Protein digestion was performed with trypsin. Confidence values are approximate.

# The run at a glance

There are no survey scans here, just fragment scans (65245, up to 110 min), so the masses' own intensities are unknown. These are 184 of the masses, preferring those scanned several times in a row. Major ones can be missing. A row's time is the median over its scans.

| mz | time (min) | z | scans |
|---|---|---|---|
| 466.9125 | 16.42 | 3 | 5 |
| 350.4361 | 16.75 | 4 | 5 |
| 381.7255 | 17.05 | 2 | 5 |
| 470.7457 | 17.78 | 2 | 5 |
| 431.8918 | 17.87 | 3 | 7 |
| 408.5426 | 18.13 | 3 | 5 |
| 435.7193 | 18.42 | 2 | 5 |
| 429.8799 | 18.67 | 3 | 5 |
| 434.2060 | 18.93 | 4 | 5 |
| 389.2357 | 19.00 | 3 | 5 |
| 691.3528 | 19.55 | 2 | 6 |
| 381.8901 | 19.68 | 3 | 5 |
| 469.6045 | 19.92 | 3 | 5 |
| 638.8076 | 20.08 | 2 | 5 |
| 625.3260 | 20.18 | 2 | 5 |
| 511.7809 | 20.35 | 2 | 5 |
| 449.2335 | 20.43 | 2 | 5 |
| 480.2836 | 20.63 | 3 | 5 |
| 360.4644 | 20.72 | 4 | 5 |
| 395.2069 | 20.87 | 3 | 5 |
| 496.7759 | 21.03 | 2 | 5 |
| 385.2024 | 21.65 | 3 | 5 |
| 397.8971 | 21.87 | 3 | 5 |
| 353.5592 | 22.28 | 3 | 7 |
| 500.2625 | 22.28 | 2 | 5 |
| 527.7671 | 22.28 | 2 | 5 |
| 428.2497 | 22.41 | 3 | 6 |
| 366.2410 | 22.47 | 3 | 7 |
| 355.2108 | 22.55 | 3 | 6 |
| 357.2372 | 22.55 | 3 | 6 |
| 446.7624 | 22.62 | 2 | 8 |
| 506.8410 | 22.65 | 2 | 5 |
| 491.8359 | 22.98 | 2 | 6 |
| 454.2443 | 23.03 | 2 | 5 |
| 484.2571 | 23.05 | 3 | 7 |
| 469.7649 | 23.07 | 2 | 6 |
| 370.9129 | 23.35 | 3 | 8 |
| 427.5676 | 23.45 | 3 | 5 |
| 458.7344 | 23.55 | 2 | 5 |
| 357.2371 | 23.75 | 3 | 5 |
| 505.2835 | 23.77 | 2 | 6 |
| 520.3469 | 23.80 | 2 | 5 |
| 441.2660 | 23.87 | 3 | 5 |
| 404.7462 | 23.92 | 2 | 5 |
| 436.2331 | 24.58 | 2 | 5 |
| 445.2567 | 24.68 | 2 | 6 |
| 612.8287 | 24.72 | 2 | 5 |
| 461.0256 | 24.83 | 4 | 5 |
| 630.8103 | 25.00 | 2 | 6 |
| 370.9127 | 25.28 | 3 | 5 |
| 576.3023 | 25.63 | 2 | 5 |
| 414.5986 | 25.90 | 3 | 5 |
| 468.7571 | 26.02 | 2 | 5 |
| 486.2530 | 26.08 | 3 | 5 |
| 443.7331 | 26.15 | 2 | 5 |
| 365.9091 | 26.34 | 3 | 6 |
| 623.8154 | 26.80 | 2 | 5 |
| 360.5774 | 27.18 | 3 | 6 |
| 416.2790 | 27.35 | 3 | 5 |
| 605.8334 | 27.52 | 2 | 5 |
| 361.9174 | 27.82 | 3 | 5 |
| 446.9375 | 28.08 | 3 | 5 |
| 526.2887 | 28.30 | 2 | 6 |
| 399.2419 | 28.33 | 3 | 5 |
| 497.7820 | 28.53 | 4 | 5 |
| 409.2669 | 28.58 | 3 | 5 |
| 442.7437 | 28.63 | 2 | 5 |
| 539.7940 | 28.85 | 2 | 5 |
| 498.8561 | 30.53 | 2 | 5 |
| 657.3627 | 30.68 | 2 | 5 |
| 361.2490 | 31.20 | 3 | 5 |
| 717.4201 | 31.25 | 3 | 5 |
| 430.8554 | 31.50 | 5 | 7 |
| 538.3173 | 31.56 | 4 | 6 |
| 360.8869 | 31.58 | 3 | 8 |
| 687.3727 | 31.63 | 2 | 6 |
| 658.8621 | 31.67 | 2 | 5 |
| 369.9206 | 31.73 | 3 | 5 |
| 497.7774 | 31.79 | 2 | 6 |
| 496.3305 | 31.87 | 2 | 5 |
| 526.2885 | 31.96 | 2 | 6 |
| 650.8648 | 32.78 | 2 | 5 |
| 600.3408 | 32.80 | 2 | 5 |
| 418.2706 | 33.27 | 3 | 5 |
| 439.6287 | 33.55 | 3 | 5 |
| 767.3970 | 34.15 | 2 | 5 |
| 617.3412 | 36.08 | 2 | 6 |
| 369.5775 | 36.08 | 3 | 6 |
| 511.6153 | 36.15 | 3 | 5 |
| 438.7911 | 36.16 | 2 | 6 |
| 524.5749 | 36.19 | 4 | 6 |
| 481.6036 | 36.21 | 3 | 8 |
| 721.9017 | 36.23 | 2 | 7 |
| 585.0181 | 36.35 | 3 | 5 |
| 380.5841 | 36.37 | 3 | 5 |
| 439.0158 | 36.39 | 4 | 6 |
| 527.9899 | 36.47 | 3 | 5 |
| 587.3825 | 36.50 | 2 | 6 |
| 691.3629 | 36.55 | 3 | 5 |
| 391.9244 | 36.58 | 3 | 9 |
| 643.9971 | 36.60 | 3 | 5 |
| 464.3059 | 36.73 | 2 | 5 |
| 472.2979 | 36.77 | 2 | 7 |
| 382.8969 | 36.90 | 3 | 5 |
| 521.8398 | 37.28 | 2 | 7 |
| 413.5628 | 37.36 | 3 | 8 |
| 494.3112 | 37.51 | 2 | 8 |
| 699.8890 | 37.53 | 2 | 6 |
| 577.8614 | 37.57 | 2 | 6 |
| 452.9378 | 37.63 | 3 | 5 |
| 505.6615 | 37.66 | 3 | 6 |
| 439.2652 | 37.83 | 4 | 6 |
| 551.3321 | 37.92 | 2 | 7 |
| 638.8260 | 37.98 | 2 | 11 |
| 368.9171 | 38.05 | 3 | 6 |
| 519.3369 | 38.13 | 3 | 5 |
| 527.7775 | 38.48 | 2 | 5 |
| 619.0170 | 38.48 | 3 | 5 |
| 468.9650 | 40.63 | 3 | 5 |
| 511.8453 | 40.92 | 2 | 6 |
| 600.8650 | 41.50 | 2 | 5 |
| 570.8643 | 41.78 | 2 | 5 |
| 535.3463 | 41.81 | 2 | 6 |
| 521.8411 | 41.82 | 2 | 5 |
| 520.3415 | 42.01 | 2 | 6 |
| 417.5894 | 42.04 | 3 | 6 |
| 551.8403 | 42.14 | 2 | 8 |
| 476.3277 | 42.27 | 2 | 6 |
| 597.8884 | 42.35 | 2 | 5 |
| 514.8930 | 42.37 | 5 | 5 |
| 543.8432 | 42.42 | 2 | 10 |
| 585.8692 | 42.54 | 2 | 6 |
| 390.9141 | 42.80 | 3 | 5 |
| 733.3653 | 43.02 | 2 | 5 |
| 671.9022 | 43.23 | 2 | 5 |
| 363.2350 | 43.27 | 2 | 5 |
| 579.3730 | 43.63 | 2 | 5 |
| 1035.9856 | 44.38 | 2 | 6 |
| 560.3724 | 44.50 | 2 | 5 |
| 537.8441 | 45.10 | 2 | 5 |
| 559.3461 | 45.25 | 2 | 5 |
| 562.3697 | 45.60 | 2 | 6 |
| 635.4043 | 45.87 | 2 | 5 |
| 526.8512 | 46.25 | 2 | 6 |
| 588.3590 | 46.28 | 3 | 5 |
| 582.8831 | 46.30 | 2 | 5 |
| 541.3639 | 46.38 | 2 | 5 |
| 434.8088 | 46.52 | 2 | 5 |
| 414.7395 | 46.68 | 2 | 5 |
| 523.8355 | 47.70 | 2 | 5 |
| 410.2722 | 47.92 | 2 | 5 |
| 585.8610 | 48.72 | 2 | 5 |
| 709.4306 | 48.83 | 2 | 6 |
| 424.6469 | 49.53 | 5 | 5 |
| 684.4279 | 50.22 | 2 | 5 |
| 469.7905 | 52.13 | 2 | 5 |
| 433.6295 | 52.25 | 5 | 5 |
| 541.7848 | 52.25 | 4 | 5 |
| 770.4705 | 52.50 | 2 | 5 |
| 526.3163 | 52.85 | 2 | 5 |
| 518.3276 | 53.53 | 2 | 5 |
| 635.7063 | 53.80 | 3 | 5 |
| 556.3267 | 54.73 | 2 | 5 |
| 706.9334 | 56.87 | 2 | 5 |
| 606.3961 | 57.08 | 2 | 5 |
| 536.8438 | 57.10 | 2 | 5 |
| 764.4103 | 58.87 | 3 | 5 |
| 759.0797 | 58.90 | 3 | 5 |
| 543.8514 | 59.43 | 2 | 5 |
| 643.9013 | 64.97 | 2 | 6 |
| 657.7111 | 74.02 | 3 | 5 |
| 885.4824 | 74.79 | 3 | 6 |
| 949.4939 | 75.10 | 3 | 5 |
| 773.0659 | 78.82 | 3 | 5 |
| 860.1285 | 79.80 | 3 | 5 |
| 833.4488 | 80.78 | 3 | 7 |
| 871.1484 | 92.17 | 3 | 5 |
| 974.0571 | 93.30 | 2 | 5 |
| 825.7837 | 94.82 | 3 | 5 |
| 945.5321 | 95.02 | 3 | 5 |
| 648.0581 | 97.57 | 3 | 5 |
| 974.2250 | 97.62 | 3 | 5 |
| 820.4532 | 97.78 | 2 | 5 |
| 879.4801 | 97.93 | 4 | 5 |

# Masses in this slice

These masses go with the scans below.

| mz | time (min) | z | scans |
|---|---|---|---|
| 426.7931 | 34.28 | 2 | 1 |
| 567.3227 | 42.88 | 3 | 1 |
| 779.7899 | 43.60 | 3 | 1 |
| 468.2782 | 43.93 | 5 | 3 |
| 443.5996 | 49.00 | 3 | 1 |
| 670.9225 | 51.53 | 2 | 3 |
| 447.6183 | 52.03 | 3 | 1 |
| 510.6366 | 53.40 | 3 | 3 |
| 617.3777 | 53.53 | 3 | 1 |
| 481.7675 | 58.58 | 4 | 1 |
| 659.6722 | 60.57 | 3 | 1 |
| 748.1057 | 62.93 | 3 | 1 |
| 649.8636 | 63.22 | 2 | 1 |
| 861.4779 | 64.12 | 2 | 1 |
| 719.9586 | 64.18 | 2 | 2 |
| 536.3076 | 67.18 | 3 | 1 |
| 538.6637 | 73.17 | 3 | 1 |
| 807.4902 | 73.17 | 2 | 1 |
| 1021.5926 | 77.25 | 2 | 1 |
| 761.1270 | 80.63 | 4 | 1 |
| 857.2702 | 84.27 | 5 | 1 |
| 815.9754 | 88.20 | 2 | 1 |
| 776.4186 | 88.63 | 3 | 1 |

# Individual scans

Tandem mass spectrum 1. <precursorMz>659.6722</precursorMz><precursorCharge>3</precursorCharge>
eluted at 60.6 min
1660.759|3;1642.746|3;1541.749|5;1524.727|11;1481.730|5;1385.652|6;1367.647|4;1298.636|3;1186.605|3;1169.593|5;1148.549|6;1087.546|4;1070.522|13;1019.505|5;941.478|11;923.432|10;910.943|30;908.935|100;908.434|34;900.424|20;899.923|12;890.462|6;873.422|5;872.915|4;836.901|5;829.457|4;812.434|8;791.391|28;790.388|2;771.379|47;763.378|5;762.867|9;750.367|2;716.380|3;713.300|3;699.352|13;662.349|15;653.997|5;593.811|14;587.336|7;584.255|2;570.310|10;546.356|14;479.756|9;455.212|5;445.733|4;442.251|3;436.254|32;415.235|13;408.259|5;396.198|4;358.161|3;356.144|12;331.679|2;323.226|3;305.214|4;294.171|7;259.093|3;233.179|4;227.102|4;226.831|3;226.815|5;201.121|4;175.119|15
Ranking: {"[TMTpro]-MPEEVEELEQQRR": "firm"}
Ion assignments: y1 175.119; y4 587.336; y4²⁺ 294.171; y5 716.380; y6 829.457; y6²⁺ 415.235; y7²⁺ 479.756; y8 1087.546; y9 1186.605; y9²⁺ 593.811; y12 1541.749; y12²⁺ 771.379; b1 436.254; b3 662.349; b4 791.391; b5 890.462; b6 1019.505; b7 1148.549; y3-NH3 442.251; y4-NH3 570.310; y5-NH3 699.352; y6-NH3 812.434; y7-NH3 941.478; y8-NH3 1070.522; y9-NH3 1169.593; y10-NH3 1298.636; y12-NH3 1524.727; y12-NH3²⁺ 762.867; a1 408.259; p-NH3³⁺ 653.997; int PE 227.102; int EE 259.093; int PEE 356.144; int EEV 358.161; int PEEV 455.212; int PEEVE 584.255; int PEEVEE 713.300; intact tag 305.214

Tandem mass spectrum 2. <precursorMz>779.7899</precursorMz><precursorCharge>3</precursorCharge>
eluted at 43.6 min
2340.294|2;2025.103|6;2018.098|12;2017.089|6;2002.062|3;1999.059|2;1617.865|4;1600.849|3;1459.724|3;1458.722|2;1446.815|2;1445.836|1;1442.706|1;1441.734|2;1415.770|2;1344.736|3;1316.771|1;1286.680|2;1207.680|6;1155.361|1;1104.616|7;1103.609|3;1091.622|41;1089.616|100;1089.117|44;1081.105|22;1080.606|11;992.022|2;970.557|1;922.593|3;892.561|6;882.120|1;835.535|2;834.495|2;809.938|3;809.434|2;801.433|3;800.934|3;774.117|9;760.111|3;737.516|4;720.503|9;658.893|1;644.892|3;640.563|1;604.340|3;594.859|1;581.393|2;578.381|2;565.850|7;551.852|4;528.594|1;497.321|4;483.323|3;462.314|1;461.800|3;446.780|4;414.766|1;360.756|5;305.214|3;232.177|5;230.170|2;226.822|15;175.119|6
Ranking: {"[TMTpro]-K[TMTpro]GQAHWEGDIK[TMTpro]R": "firm"}
Ion assignments: y1 175.119; y3 720.503; y3²⁺ 360.756; y4 835.535; y5 892.561; y5²⁺ 446.780; y7 1207.680; y7²⁺ 604.340; y8 1344.736; y9 1415.770; y11 1600.849; y11²⁺ 800.934; b1 737.516; b3 922.593; b3²⁺ 461.800; b4²⁺ 497.321; b5²⁺ 565.850; b6 1316.771; b6²⁺ 658.893; b9 1617.865; b9²⁺ 809.434; p-NH3³⁺ 774.117; intact tag 305.214; y11²⁺ M+1 801.433; b9²⁺ M+1 809.938

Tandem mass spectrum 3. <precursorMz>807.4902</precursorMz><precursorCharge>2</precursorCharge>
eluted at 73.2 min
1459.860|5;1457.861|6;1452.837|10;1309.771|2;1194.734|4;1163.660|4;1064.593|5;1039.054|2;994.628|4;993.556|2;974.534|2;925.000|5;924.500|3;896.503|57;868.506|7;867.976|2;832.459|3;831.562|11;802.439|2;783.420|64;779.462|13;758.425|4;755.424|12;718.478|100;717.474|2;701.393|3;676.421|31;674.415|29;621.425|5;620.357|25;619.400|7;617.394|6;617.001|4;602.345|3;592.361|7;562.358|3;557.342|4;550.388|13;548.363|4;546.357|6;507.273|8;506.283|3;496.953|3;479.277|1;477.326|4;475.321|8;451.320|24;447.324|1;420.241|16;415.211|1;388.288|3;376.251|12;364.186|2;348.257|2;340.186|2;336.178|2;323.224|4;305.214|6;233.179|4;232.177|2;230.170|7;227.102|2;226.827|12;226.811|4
Ranking: {"[TMTpro]-DSLYIPAVK[TMTpro]": "good", "[TMTpro]-DSIYIPAVK[TMTpro]": "speculative"}
These differ only by I and L, which have the same mass.
Ion assignments (top candidate): y1 451.320; y2 550.388; y3 621.425; y4 718.478; y5 831.562; y6 994.628; y8 1194.734; b1 420.241; b2 507.273; b3 620.357; b4 783.420; b5 896.503; b6 993.556; b7 1064.593; b8 1163.660; b3-H2O 602.345; a2 479.277; a3 592.361; a4 755.424; a5 868.506; int SLY 364.186; intact tag 305.214

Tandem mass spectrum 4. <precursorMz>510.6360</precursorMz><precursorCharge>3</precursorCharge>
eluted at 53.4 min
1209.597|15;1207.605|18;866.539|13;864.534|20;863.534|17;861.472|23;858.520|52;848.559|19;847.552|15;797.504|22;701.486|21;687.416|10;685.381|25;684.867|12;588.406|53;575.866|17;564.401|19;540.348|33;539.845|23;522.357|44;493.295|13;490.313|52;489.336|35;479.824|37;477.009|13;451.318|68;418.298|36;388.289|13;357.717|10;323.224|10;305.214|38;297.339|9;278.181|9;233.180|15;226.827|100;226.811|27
Ranking: no confident match

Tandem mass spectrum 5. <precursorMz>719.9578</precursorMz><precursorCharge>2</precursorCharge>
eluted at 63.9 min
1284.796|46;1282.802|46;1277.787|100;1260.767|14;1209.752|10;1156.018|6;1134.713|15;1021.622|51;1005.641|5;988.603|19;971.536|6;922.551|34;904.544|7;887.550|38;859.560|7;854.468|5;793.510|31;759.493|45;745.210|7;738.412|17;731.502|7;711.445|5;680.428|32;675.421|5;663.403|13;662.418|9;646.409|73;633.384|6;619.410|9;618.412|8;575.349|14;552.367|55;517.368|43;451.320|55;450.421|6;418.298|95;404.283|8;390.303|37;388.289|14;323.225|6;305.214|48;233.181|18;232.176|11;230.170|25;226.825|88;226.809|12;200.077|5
Ranking: {"[TMTpro]-IVELQTK[TMTpro]": "firm"}
Ion assignments: y1 451.320; y2 552.367; y3 680.428; y4 793.510; y5 922.551; y6 1021.622; b1 418.298; b2 517.368; b3 646.409; b4 759.493; b5 887.550; b6 988.603; y3-H2O 662.418; y3-NH3 663.403; y5-H2O 904.544; a1 390.303; a3 618.412; a4 731.502; a5 859.560; p-NH3²⁺ 711.445; intact tag 305.214

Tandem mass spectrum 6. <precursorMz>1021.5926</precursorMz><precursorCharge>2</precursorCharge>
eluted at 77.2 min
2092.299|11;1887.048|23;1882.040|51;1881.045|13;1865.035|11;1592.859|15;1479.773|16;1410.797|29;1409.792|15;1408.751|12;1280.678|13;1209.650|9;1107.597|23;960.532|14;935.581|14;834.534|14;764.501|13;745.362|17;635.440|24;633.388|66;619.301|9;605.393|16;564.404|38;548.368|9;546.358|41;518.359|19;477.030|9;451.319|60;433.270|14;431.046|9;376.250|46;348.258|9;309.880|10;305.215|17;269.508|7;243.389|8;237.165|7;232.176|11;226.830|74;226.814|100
Ranking: {"[TMTpro]-AGLSPTEFTAQALK[TMTpro]": "firm"}
Ion assignments: y1 451.319; y2 564.404; y3 635.440; y5 834.534; y6 935.581; y10 1409.792; b1 376.250; b2 433.270; b3 546.358; b4 633.388; b7 960.532; b8 1107.597; a1 348.258; a3 518.359; a4 605.393; intact tag 305.215

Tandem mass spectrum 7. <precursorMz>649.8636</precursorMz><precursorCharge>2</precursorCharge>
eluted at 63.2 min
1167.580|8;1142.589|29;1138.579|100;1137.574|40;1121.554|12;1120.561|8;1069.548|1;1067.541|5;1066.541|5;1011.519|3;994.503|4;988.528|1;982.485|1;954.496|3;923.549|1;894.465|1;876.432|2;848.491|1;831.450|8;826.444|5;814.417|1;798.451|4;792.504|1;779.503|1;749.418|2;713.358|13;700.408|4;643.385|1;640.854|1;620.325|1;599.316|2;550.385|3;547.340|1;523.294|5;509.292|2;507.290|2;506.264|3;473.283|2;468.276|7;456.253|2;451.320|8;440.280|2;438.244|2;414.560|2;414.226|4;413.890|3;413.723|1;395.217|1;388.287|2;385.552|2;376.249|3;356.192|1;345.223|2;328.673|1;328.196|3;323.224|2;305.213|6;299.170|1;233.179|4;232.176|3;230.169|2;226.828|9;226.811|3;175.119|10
Ranking: {"[TMTpro]-YMGGLQGLR": "firm"}
Ion assignments: y1 175.119; y3 345.223; y4 473.283; y6 643.385; y7 700.408; y8 831.450; b1 468.276; b2 599.316; b4 713.358; b5 826.444; b6 954.496; b7 1011.519; y3-NH3 328.196; y4-NH3 456.253; y8-NH3 814.417; b7-NH3 994.503; a1 440.280; a5 798.451; p-H2O²⁺ 640.854; intact tag 305.213

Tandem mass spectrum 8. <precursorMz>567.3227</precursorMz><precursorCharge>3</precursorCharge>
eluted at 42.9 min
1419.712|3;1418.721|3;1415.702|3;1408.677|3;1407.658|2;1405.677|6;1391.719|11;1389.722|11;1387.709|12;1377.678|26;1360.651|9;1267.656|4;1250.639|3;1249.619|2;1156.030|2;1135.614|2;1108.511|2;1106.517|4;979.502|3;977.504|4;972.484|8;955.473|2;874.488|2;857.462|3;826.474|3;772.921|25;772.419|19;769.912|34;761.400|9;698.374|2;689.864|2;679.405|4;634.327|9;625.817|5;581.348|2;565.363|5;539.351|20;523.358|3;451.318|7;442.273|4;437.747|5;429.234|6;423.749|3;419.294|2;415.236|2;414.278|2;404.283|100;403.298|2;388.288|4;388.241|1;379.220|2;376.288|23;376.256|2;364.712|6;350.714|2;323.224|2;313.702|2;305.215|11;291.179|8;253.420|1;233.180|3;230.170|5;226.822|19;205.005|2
Ranking: {"[TMTpro]-HRFEFNNK[TMTpro]": "good"}
Ion assignments: y1 451.318; y2 565.363; y3 679.405; y4 826.474; b1 442.273; b4 874.488; b4²⁺ 437.747; b2-NH3 581.348; b2-NH3²⁺ 291.179; b3-NH3²⁺ 364.712; b4-NH3 857.462; b4-NH3²⁺ 429.234; a1 414.278; intact tag 305.215

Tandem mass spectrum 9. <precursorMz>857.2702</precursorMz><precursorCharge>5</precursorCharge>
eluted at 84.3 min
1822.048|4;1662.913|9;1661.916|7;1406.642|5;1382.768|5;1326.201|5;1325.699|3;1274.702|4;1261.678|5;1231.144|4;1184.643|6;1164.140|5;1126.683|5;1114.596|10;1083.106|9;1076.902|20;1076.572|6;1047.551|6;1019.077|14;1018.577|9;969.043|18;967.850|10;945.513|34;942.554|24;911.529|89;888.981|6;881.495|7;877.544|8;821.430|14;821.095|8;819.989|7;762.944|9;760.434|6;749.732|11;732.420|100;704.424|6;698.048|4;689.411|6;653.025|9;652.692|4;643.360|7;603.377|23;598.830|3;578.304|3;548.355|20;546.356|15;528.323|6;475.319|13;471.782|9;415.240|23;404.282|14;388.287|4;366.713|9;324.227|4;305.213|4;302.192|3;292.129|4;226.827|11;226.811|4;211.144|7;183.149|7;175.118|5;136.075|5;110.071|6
Ranking: {"[TMTpro]-VAAGEPLLAQQHIEGHYQVDPSLFK[TMTpro]PNADFLLR": "firm"}
Ion assignments: y1 175.118; y4 548.355; y8 945.513; y9²⁺ 689.411; y10²⁺ 762.944; y13 1822.048; y13²⁺ 911.529; y14²⁺ 969.043; y15²⁺ 1018.577; y17²⁺ 1164.140; y20²⁺ 1325.699; y25³⁺ 1076.572; b1 404.282; b2 475.319; b3 546.356; b4 603.377; b5 732.420; b7 942.554; b9 1126.683; b12²⁺ 760.434; b14²⁺ 881.495; b16³⁺ 652.692; b18³⁺ 749.732; b20²⁺ 1231.144; b20³⁺ 821.095; a5 704.424; int PL-CO 183.149; int PL 211.144; int YQ 292.129; int PLL 324.227; int PSLFK[TMTpro] 877.544; immonium H 110.071; immonium Y 136.075; intact tag 305.213; b20³⁺ M+1 821.430; y15²⁺ M+1 1019.077; y25³⁺ M+1 1076.902; y20²⁺ M+1 1326.201

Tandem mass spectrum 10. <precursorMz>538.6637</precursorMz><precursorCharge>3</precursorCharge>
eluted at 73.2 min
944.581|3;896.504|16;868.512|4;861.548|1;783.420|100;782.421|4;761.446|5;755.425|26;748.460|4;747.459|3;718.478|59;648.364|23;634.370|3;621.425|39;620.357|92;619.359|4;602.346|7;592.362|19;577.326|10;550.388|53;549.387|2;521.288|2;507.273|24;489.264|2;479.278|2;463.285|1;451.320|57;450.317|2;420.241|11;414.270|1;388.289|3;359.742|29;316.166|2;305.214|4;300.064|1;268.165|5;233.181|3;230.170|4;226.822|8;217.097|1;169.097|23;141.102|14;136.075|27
The same neutral mass as scan 3, at another charge and at about the same time. Recurring here: that scan's b2, b3, b4, b5, y1, y2, y3 and y4.
Ranking: {"[TMTpro]-DSLYIPAVK[TMTpro]": "good", "[TMTpro]-DSIYIPAVK[TMTpro]": "speculative"}
These differ only by I and L, which have the same mass.
Ion assignments (top candidate): y1 451.320; y2 550.388; y3 621.425; y4 718.478; y4²⁺ 359.742; b1 420.241; b2 507.273; b3 620.357; b4 783.420; b5 896.504; b2-H2O 489.264; b3-H2O 602.346; a2 479.278; a3 592.362; a4 755.425; a5 868.512; int PA-CO 141.102; int PA 169.097; int PAV 268.165; immonium Y 136.075; intact tag 305.214

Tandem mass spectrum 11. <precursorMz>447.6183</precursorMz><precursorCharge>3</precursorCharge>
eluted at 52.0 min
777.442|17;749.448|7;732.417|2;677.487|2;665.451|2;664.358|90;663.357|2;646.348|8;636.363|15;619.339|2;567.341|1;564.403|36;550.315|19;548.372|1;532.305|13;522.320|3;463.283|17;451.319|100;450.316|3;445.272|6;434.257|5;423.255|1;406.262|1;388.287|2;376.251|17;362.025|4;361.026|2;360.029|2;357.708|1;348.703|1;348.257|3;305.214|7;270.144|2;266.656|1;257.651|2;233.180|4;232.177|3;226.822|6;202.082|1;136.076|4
Ranking: {"[TMTpro]-ASSNLIK[TMTpro]": "good"}
Ion assignments: y1 451.319; y2 564.403; y3 677.487; b1 376.251; b2 463.283; b3 550.315; b4 664.358; b5 777.442; b2-H2O 445.272; b3-H2O 532.305; b4-H2O 646.348; a1 348.257; a3 522.320; a4 636.363; a5 749.448; int SN 202.082; intact tag 305.214

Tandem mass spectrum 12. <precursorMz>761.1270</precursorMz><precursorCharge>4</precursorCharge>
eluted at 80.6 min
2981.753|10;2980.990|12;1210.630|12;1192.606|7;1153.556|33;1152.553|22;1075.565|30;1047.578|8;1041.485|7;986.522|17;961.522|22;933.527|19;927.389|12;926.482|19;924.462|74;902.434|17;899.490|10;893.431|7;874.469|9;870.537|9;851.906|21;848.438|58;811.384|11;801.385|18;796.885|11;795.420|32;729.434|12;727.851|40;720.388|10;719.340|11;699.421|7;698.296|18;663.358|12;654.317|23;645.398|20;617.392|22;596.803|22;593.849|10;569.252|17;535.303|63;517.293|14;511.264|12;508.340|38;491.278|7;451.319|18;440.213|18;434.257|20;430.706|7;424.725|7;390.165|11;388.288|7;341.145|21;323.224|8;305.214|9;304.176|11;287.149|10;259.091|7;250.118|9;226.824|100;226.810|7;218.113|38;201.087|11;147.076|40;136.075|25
Ranking: {"FRPYVGAGINYTTFFDNGFNDHGK[TMTpro]": "firm"}
Ion assignments: y1 451.319; y2 508.340; y3 645.398; y5 874.469; y8 1192.606; y8²⁺ 596.803; y9²⁺ 654.317; y10²⁺ 727.851; y11²⁺ 801.385; y12²⁺ 851.906; y13²⁺ 902.434; b2 304.176; b5 663.358; b8 848.438; b8²⁺ 424.725; b9 961.522; b10 1075.565; y10-NH3²⁺ 719.340; y13-H2O²⁺ 893.431; y18-H2O²⁺ 1152.553; b2-NH3 287.149; a9 933.527; immonium Y 136.075; intact tag 305.214

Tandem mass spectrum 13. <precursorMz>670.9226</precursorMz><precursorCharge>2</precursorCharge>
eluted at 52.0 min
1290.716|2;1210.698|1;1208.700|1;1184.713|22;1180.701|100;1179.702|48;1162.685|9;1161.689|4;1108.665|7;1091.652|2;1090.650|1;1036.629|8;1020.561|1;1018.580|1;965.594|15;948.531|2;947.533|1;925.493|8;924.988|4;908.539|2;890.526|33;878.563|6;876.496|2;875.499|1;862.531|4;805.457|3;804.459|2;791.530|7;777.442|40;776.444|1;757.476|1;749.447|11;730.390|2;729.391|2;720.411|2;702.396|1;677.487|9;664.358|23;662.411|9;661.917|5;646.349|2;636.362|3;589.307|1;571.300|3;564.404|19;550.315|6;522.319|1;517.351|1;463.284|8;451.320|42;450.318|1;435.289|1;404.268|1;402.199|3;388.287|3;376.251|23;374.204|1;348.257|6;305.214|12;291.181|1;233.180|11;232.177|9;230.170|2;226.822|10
Same neutral mass as scan 11, in a different charge state and at about the same time. The peaks in common include scan 11's b1, b2, b3, b4, b5, y1, y2 and y3.
Ranking: {"[TMTpro]-ASSNLIK[TMTpro]": "good"}
Ion assignments: y1 451.320; y2 564.404; y3 677.487; y4 791.530; y5 878.563; y6 965.594; b1 376.251; b2 463.284; b3 550.315; b4 664.358; b5 777.442; b6 890.526; b4-H2O 646.349; a1 348.257; a2 435.289; a3 522.319; a4 636.362; a5 749.447; a6 862.531; p-H2O²⁺ 661.917; p-NH3²⁺ 662.411; int SSNL 402.199; intact tag 305.214

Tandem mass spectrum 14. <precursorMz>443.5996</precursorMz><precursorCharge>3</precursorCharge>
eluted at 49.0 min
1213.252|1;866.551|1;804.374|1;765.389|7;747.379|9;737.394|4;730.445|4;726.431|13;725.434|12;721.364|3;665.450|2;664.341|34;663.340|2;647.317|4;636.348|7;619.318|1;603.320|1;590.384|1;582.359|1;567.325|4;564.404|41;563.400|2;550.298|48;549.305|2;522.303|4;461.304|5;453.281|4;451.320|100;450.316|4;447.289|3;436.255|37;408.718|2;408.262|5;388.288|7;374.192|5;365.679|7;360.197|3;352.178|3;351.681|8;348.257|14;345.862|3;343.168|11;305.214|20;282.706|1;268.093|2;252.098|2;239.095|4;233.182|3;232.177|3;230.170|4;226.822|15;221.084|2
Ranking: {"[TMTpro]-MGNGTIK[TMTpro]": "fair"}
Ion assignments: y1 451.320; y2 564.404; y2²⁺ 282.706; y3 665.450; b1 436.255; b4 664.341; b5 765.389; b4-NH3 647.317; b5-H2O 747.379; a1 408.262; a4 636.348; a5 737.394; intact tag 305.214

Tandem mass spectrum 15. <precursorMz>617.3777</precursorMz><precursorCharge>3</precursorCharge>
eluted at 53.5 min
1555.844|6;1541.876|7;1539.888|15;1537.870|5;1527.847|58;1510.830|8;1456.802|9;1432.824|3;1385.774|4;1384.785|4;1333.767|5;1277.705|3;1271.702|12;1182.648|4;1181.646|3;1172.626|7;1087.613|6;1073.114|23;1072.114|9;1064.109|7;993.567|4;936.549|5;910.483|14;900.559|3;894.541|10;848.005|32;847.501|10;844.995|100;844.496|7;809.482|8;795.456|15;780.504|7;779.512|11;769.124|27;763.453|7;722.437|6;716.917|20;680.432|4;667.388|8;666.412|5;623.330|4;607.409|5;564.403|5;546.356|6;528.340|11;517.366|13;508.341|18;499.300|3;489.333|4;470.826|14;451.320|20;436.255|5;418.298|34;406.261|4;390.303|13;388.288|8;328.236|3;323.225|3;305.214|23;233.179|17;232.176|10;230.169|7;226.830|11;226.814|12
Ranking: {"[TMTpro]-IVYDDK[TMTpro]GK[TMTpro]": "firm"}
Ion assignments: y1 451.320; y2 508.341; y3²⁺ 470.826; y4²⁺ 528.340; y6 1333.767; y6²⁺ 667.388; y7 1432.824; y7²⁺ 716.917; b1 418.298; b2 517.366; b3 680.432; b4 795.456; b5 910.483; a1 390.303; intact tag 305.214

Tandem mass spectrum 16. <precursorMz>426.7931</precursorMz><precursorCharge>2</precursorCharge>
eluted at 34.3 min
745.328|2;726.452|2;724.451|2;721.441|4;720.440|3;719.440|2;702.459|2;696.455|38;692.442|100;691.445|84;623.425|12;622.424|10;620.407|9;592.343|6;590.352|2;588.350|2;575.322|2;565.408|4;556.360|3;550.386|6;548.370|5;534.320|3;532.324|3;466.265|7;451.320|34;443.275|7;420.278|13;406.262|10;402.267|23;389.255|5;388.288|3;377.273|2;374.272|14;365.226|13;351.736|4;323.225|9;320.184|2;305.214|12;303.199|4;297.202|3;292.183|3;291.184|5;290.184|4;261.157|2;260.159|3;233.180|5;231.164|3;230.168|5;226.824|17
Ranking: no reliable match

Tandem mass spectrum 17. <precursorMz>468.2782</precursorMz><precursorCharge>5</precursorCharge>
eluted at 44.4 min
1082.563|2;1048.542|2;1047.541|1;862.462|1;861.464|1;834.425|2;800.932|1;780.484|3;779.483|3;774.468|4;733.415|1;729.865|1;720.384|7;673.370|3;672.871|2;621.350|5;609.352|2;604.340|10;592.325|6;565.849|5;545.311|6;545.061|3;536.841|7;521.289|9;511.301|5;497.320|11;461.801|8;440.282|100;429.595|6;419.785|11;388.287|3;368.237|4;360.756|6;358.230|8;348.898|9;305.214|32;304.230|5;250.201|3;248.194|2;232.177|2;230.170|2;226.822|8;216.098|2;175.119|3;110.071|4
The same neutral mass as scan 2, in a different charge state. Shared peaks include that scan's b3²⁺, b4²⁺, b5²⁺, y1, y3²⁺, y7²⁺ and y11²⁺.
Ranking: {"[TMTpro]-K[TMTpro]GQAHWEGDIK[TMTpro]R": "firm"}
Ion assignments: y1 175.119; y3²⁺ 360.756; y6²⁺ 511.301; y7²⁺ 604.340; y8²⁺ 672.871; y11²⁺ 800.932; b3²⁺ 461.801; b4²⁺ 497.320; b5²⁺ 565.849; immonium H 110.071; intact tag 305.214; y8²⁺ M+1 673.370

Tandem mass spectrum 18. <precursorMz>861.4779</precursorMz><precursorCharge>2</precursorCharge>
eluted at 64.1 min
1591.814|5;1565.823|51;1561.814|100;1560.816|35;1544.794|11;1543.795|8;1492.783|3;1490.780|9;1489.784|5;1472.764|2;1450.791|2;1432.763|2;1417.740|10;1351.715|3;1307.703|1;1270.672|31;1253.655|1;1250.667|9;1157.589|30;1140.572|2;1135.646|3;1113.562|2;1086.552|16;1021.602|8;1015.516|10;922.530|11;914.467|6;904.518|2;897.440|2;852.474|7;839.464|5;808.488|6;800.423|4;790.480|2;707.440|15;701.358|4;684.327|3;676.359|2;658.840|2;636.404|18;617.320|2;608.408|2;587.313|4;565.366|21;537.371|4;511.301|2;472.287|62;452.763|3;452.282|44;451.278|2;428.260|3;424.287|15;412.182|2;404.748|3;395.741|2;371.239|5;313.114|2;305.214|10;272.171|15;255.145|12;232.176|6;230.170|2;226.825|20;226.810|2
Ranking: {"[TMTpro]-FIAATNVNDTVPR": "firm"}
Ion assignments: y2 272.171; y3 371.239; y4 472.287; y5 587.313; y6 701.358; y7 800.423; y8 914.467; y9 1015.516; y10 1086.552; y11 1157.589; y12 1270.672; b1 452.282; b2 565.366; b3 636.404; b4 707.440; b5 808.488; b6 922.530; b7 1021.602; b8 1135.646; b9 1250.667; b10 1351.715; b11 1450.791; y2-NH3 255.145; y6-NH3 684.327; y8-NH3 897.440; y11-NH3 1140.572; y12-NH3 1253.655; b5-H2O 790.480; b6-H2O 904.518; b11-H2O 1432.763; a1 424.287; a2 537.371; a3 608.408; p-H2O²⁺ 852.474; intact tag 305.214

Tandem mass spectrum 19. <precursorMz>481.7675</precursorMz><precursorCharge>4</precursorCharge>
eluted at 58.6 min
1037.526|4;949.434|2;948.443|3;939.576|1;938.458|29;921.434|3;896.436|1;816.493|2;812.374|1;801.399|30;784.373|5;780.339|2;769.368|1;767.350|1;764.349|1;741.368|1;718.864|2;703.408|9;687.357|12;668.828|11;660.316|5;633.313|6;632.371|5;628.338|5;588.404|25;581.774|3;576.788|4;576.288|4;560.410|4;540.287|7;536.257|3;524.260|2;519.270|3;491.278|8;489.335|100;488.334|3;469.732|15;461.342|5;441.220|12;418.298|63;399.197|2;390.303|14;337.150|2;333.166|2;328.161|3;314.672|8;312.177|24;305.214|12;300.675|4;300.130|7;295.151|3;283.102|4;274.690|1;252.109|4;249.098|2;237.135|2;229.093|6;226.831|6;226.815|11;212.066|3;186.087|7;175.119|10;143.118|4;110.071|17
Ranking: {"[TMTpro]-LAVANNVHNFVEHR": "firm"}
Ion assignments: y1 175.119; y2 312.177; y3 441.220; y4 540.287; y5 687.357; y6 801.399; y7 938.458; y7²⁺ 469.732; y8 1037.526; y8²⁺ 519.270; y9²⁺ 576.288; y10²⁺ 633.313; y11²⁺ 668.828; b1 418.298; b2 489.335; b3 588.404; y2-NH3 295.151; y6-NH3 784.373; y7-NH3 921.434; y11-NH3²⁺ 660.316; a1 390.303; a2 461.342; a3 560.410; int AN 186.087; int NN 229.093; int VH 237.135; int HN 252.109; int ANN 300.130; int NNV 328.161; int VANN 399.197; immonium H 110.071; intact tag 305.214; y9²⁺ M+1 576.788

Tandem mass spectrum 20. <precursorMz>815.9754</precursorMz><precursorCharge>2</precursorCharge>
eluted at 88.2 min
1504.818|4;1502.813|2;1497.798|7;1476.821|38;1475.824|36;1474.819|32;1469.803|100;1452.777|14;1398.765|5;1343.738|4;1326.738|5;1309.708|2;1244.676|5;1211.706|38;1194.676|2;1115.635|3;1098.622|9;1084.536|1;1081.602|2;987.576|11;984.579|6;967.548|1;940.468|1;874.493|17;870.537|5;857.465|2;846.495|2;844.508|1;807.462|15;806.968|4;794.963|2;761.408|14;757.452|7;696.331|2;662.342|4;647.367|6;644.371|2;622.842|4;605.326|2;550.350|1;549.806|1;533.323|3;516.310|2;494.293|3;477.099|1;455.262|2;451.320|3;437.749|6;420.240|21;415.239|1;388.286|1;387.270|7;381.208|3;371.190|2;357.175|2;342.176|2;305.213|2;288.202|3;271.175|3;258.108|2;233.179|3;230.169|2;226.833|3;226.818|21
Ranking: {"[TMTpro]-DINNLLQEVIR": "firm"}
Ion assignments: y2 288.202; y3 387.270; y4 516.310; y5 644.371; y6 757.452; y7 870.537; y8 984.579; y9 1098.622; y10 1211.706; b1 420.240; b2 533.323; b3 647.367; b4 761.408; b5 874.493; b6 987.576; b7 1115.635; b8 1244.676; b9 1343.738; y2-NH3 271.175; y8-NH3 967.548; y9-NH3 1081.602; y10-NH3 1194.676; b5-NH3 857.465; a5 846.495; p-H2O²⁺ 806.968; p-NH3²⁺ 807.462; int INN 342.176; int QEV 357.175; int LQE 371.190; int INNL 455.262; intact tag 305.213

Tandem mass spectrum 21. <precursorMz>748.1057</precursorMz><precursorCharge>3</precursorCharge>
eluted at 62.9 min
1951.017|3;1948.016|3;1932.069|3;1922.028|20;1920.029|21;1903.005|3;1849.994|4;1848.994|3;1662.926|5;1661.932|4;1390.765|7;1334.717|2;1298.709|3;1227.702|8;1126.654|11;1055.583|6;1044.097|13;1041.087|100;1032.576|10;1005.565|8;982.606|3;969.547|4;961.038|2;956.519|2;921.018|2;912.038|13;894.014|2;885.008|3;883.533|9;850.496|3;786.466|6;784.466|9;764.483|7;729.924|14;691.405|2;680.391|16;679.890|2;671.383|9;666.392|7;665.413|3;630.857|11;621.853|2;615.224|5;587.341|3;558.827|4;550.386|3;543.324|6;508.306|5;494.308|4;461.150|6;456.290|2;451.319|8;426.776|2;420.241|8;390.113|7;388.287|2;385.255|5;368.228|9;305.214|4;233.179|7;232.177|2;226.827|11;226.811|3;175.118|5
Ranking: {"[TMTpro]-DK[TMTpro]YTGSVVLQSAPLR": "firm"}
Ion assignments: y1 175.118; y3 385.255; y4 456.290; y5 543.324; y6 671.383; y7 784.466; y8 883.533; y9 982.606; y11 1126.654; y12 1227.702; y13 1390.765; y14²⁺ 912.038; b1 420.241; b2²⁺ 426.776; b3²⁺ 508.306; b4²⁺ 558.827; b5²⁺ 587.341; b6²⁺ 630.857; b7²⁺ 680.391; b8²⁺ 729.924; b9²⁺ 786.466; b10²⁺ 850.496; b11²⁺ 894.014; y3-NH3 368.228; b6-H2O²⁺ 621.853; b11-H2O²⁺ 885.008; b12-NH3²⁺ 921.018; b13-NH3²⁺ 969.547; intact tag 305.214

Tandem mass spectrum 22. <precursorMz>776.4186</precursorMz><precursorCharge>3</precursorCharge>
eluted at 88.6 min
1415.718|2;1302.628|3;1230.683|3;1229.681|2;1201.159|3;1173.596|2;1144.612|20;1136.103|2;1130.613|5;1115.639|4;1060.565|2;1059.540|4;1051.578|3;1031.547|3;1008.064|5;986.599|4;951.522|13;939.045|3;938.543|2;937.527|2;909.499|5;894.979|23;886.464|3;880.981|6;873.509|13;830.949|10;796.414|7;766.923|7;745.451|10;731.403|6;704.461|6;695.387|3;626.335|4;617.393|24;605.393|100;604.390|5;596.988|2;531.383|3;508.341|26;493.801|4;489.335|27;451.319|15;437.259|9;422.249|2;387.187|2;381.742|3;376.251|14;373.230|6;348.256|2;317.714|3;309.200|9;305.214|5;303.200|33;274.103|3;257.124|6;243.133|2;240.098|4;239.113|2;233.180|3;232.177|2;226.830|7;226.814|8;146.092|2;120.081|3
Ranking: {"[TMTpro]-VNYDIFQLTSFDEK[TMTpro]": "good"}
Ion assignments: y1 451.319; y3 695.387; b4 796.414; b5 909.499; immonium F 120.081; intact tag 305.214

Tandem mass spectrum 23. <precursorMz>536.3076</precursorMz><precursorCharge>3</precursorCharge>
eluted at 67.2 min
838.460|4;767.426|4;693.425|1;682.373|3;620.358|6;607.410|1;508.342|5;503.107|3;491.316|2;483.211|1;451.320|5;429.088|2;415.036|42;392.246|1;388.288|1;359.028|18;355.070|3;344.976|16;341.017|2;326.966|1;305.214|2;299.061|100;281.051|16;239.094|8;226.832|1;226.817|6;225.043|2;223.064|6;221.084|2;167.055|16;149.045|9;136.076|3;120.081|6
Ranking: {"[TMTpro]-SVEFFNQK[TMTpro]": "good"}
Ion assignments: y1 451.320; y3 693.425; b1 392.246; b2 491.316; b3 620.358; b4 767.426; immonium F 120.081; intact tag 305.214

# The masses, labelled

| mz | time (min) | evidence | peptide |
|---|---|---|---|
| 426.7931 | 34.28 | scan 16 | unknown |
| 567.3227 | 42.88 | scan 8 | [TMTpro]-HRFEFNNK[TMTpro] |
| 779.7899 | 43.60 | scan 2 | [TMTpro]-K[TMTpro]GQAHWEGDIK[TMTpro]R |
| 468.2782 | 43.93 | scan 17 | [TMTpro]-K[TMTpro]GQAHWEGDIK[TMTpro]R |
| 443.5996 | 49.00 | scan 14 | [TMTpro]-MGNGTIK[TMTpro] (uncertain) |
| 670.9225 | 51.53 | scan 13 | [TMTpro]-ASSNLIK[TMTpro] |
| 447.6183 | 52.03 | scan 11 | [TMTpro]-ASSNLIK[TMTpro] |
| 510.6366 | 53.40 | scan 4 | unknown |
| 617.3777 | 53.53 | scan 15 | [TMTpro]-IVYDDK[TMTpro]GK[TMTpro] |
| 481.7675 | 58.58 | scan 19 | [TMTpro]-LAVANNVHNFVEHR |
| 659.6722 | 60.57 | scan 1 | [TMTpro]-MPEEVEELEQQRR |
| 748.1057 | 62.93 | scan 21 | [TMTpro]-DK[TMTpro]YTGSVVLQSAPLR |
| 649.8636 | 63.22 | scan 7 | [TMTpro]-YMGGLQGLR |
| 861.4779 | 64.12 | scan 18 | [TMTpro]-FIAATNVNDTVPR |
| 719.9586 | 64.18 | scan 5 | [TMTpro]-IVELQTK[TMTpro] |
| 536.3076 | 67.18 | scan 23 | [TMTpro]-SVEFFNQK[TMTpro] |
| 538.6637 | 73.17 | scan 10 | [TMTpro]-DSLYIPAVK[TMTpro] |
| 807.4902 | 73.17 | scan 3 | [TMTpro]-DSLYIPAVK[TMTpro] |
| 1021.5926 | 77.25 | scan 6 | [TMTpro]-AGLSPTEFTAQALK[TMTpro] |
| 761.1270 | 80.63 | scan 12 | FRPYVGAGINYTTFFDNGFNDHGK[TMTpro] |
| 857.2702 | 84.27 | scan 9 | [TMTpro]-VAAGEPLLAQQHIEGHYQVDPSLFK[TMTpro]PNADFLLR |
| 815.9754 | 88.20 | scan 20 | [TMTpro]-DINNLLQEVIR |
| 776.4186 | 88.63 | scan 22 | [TMTpro]-VNYDIFQLTSFDEK[TMTpro] |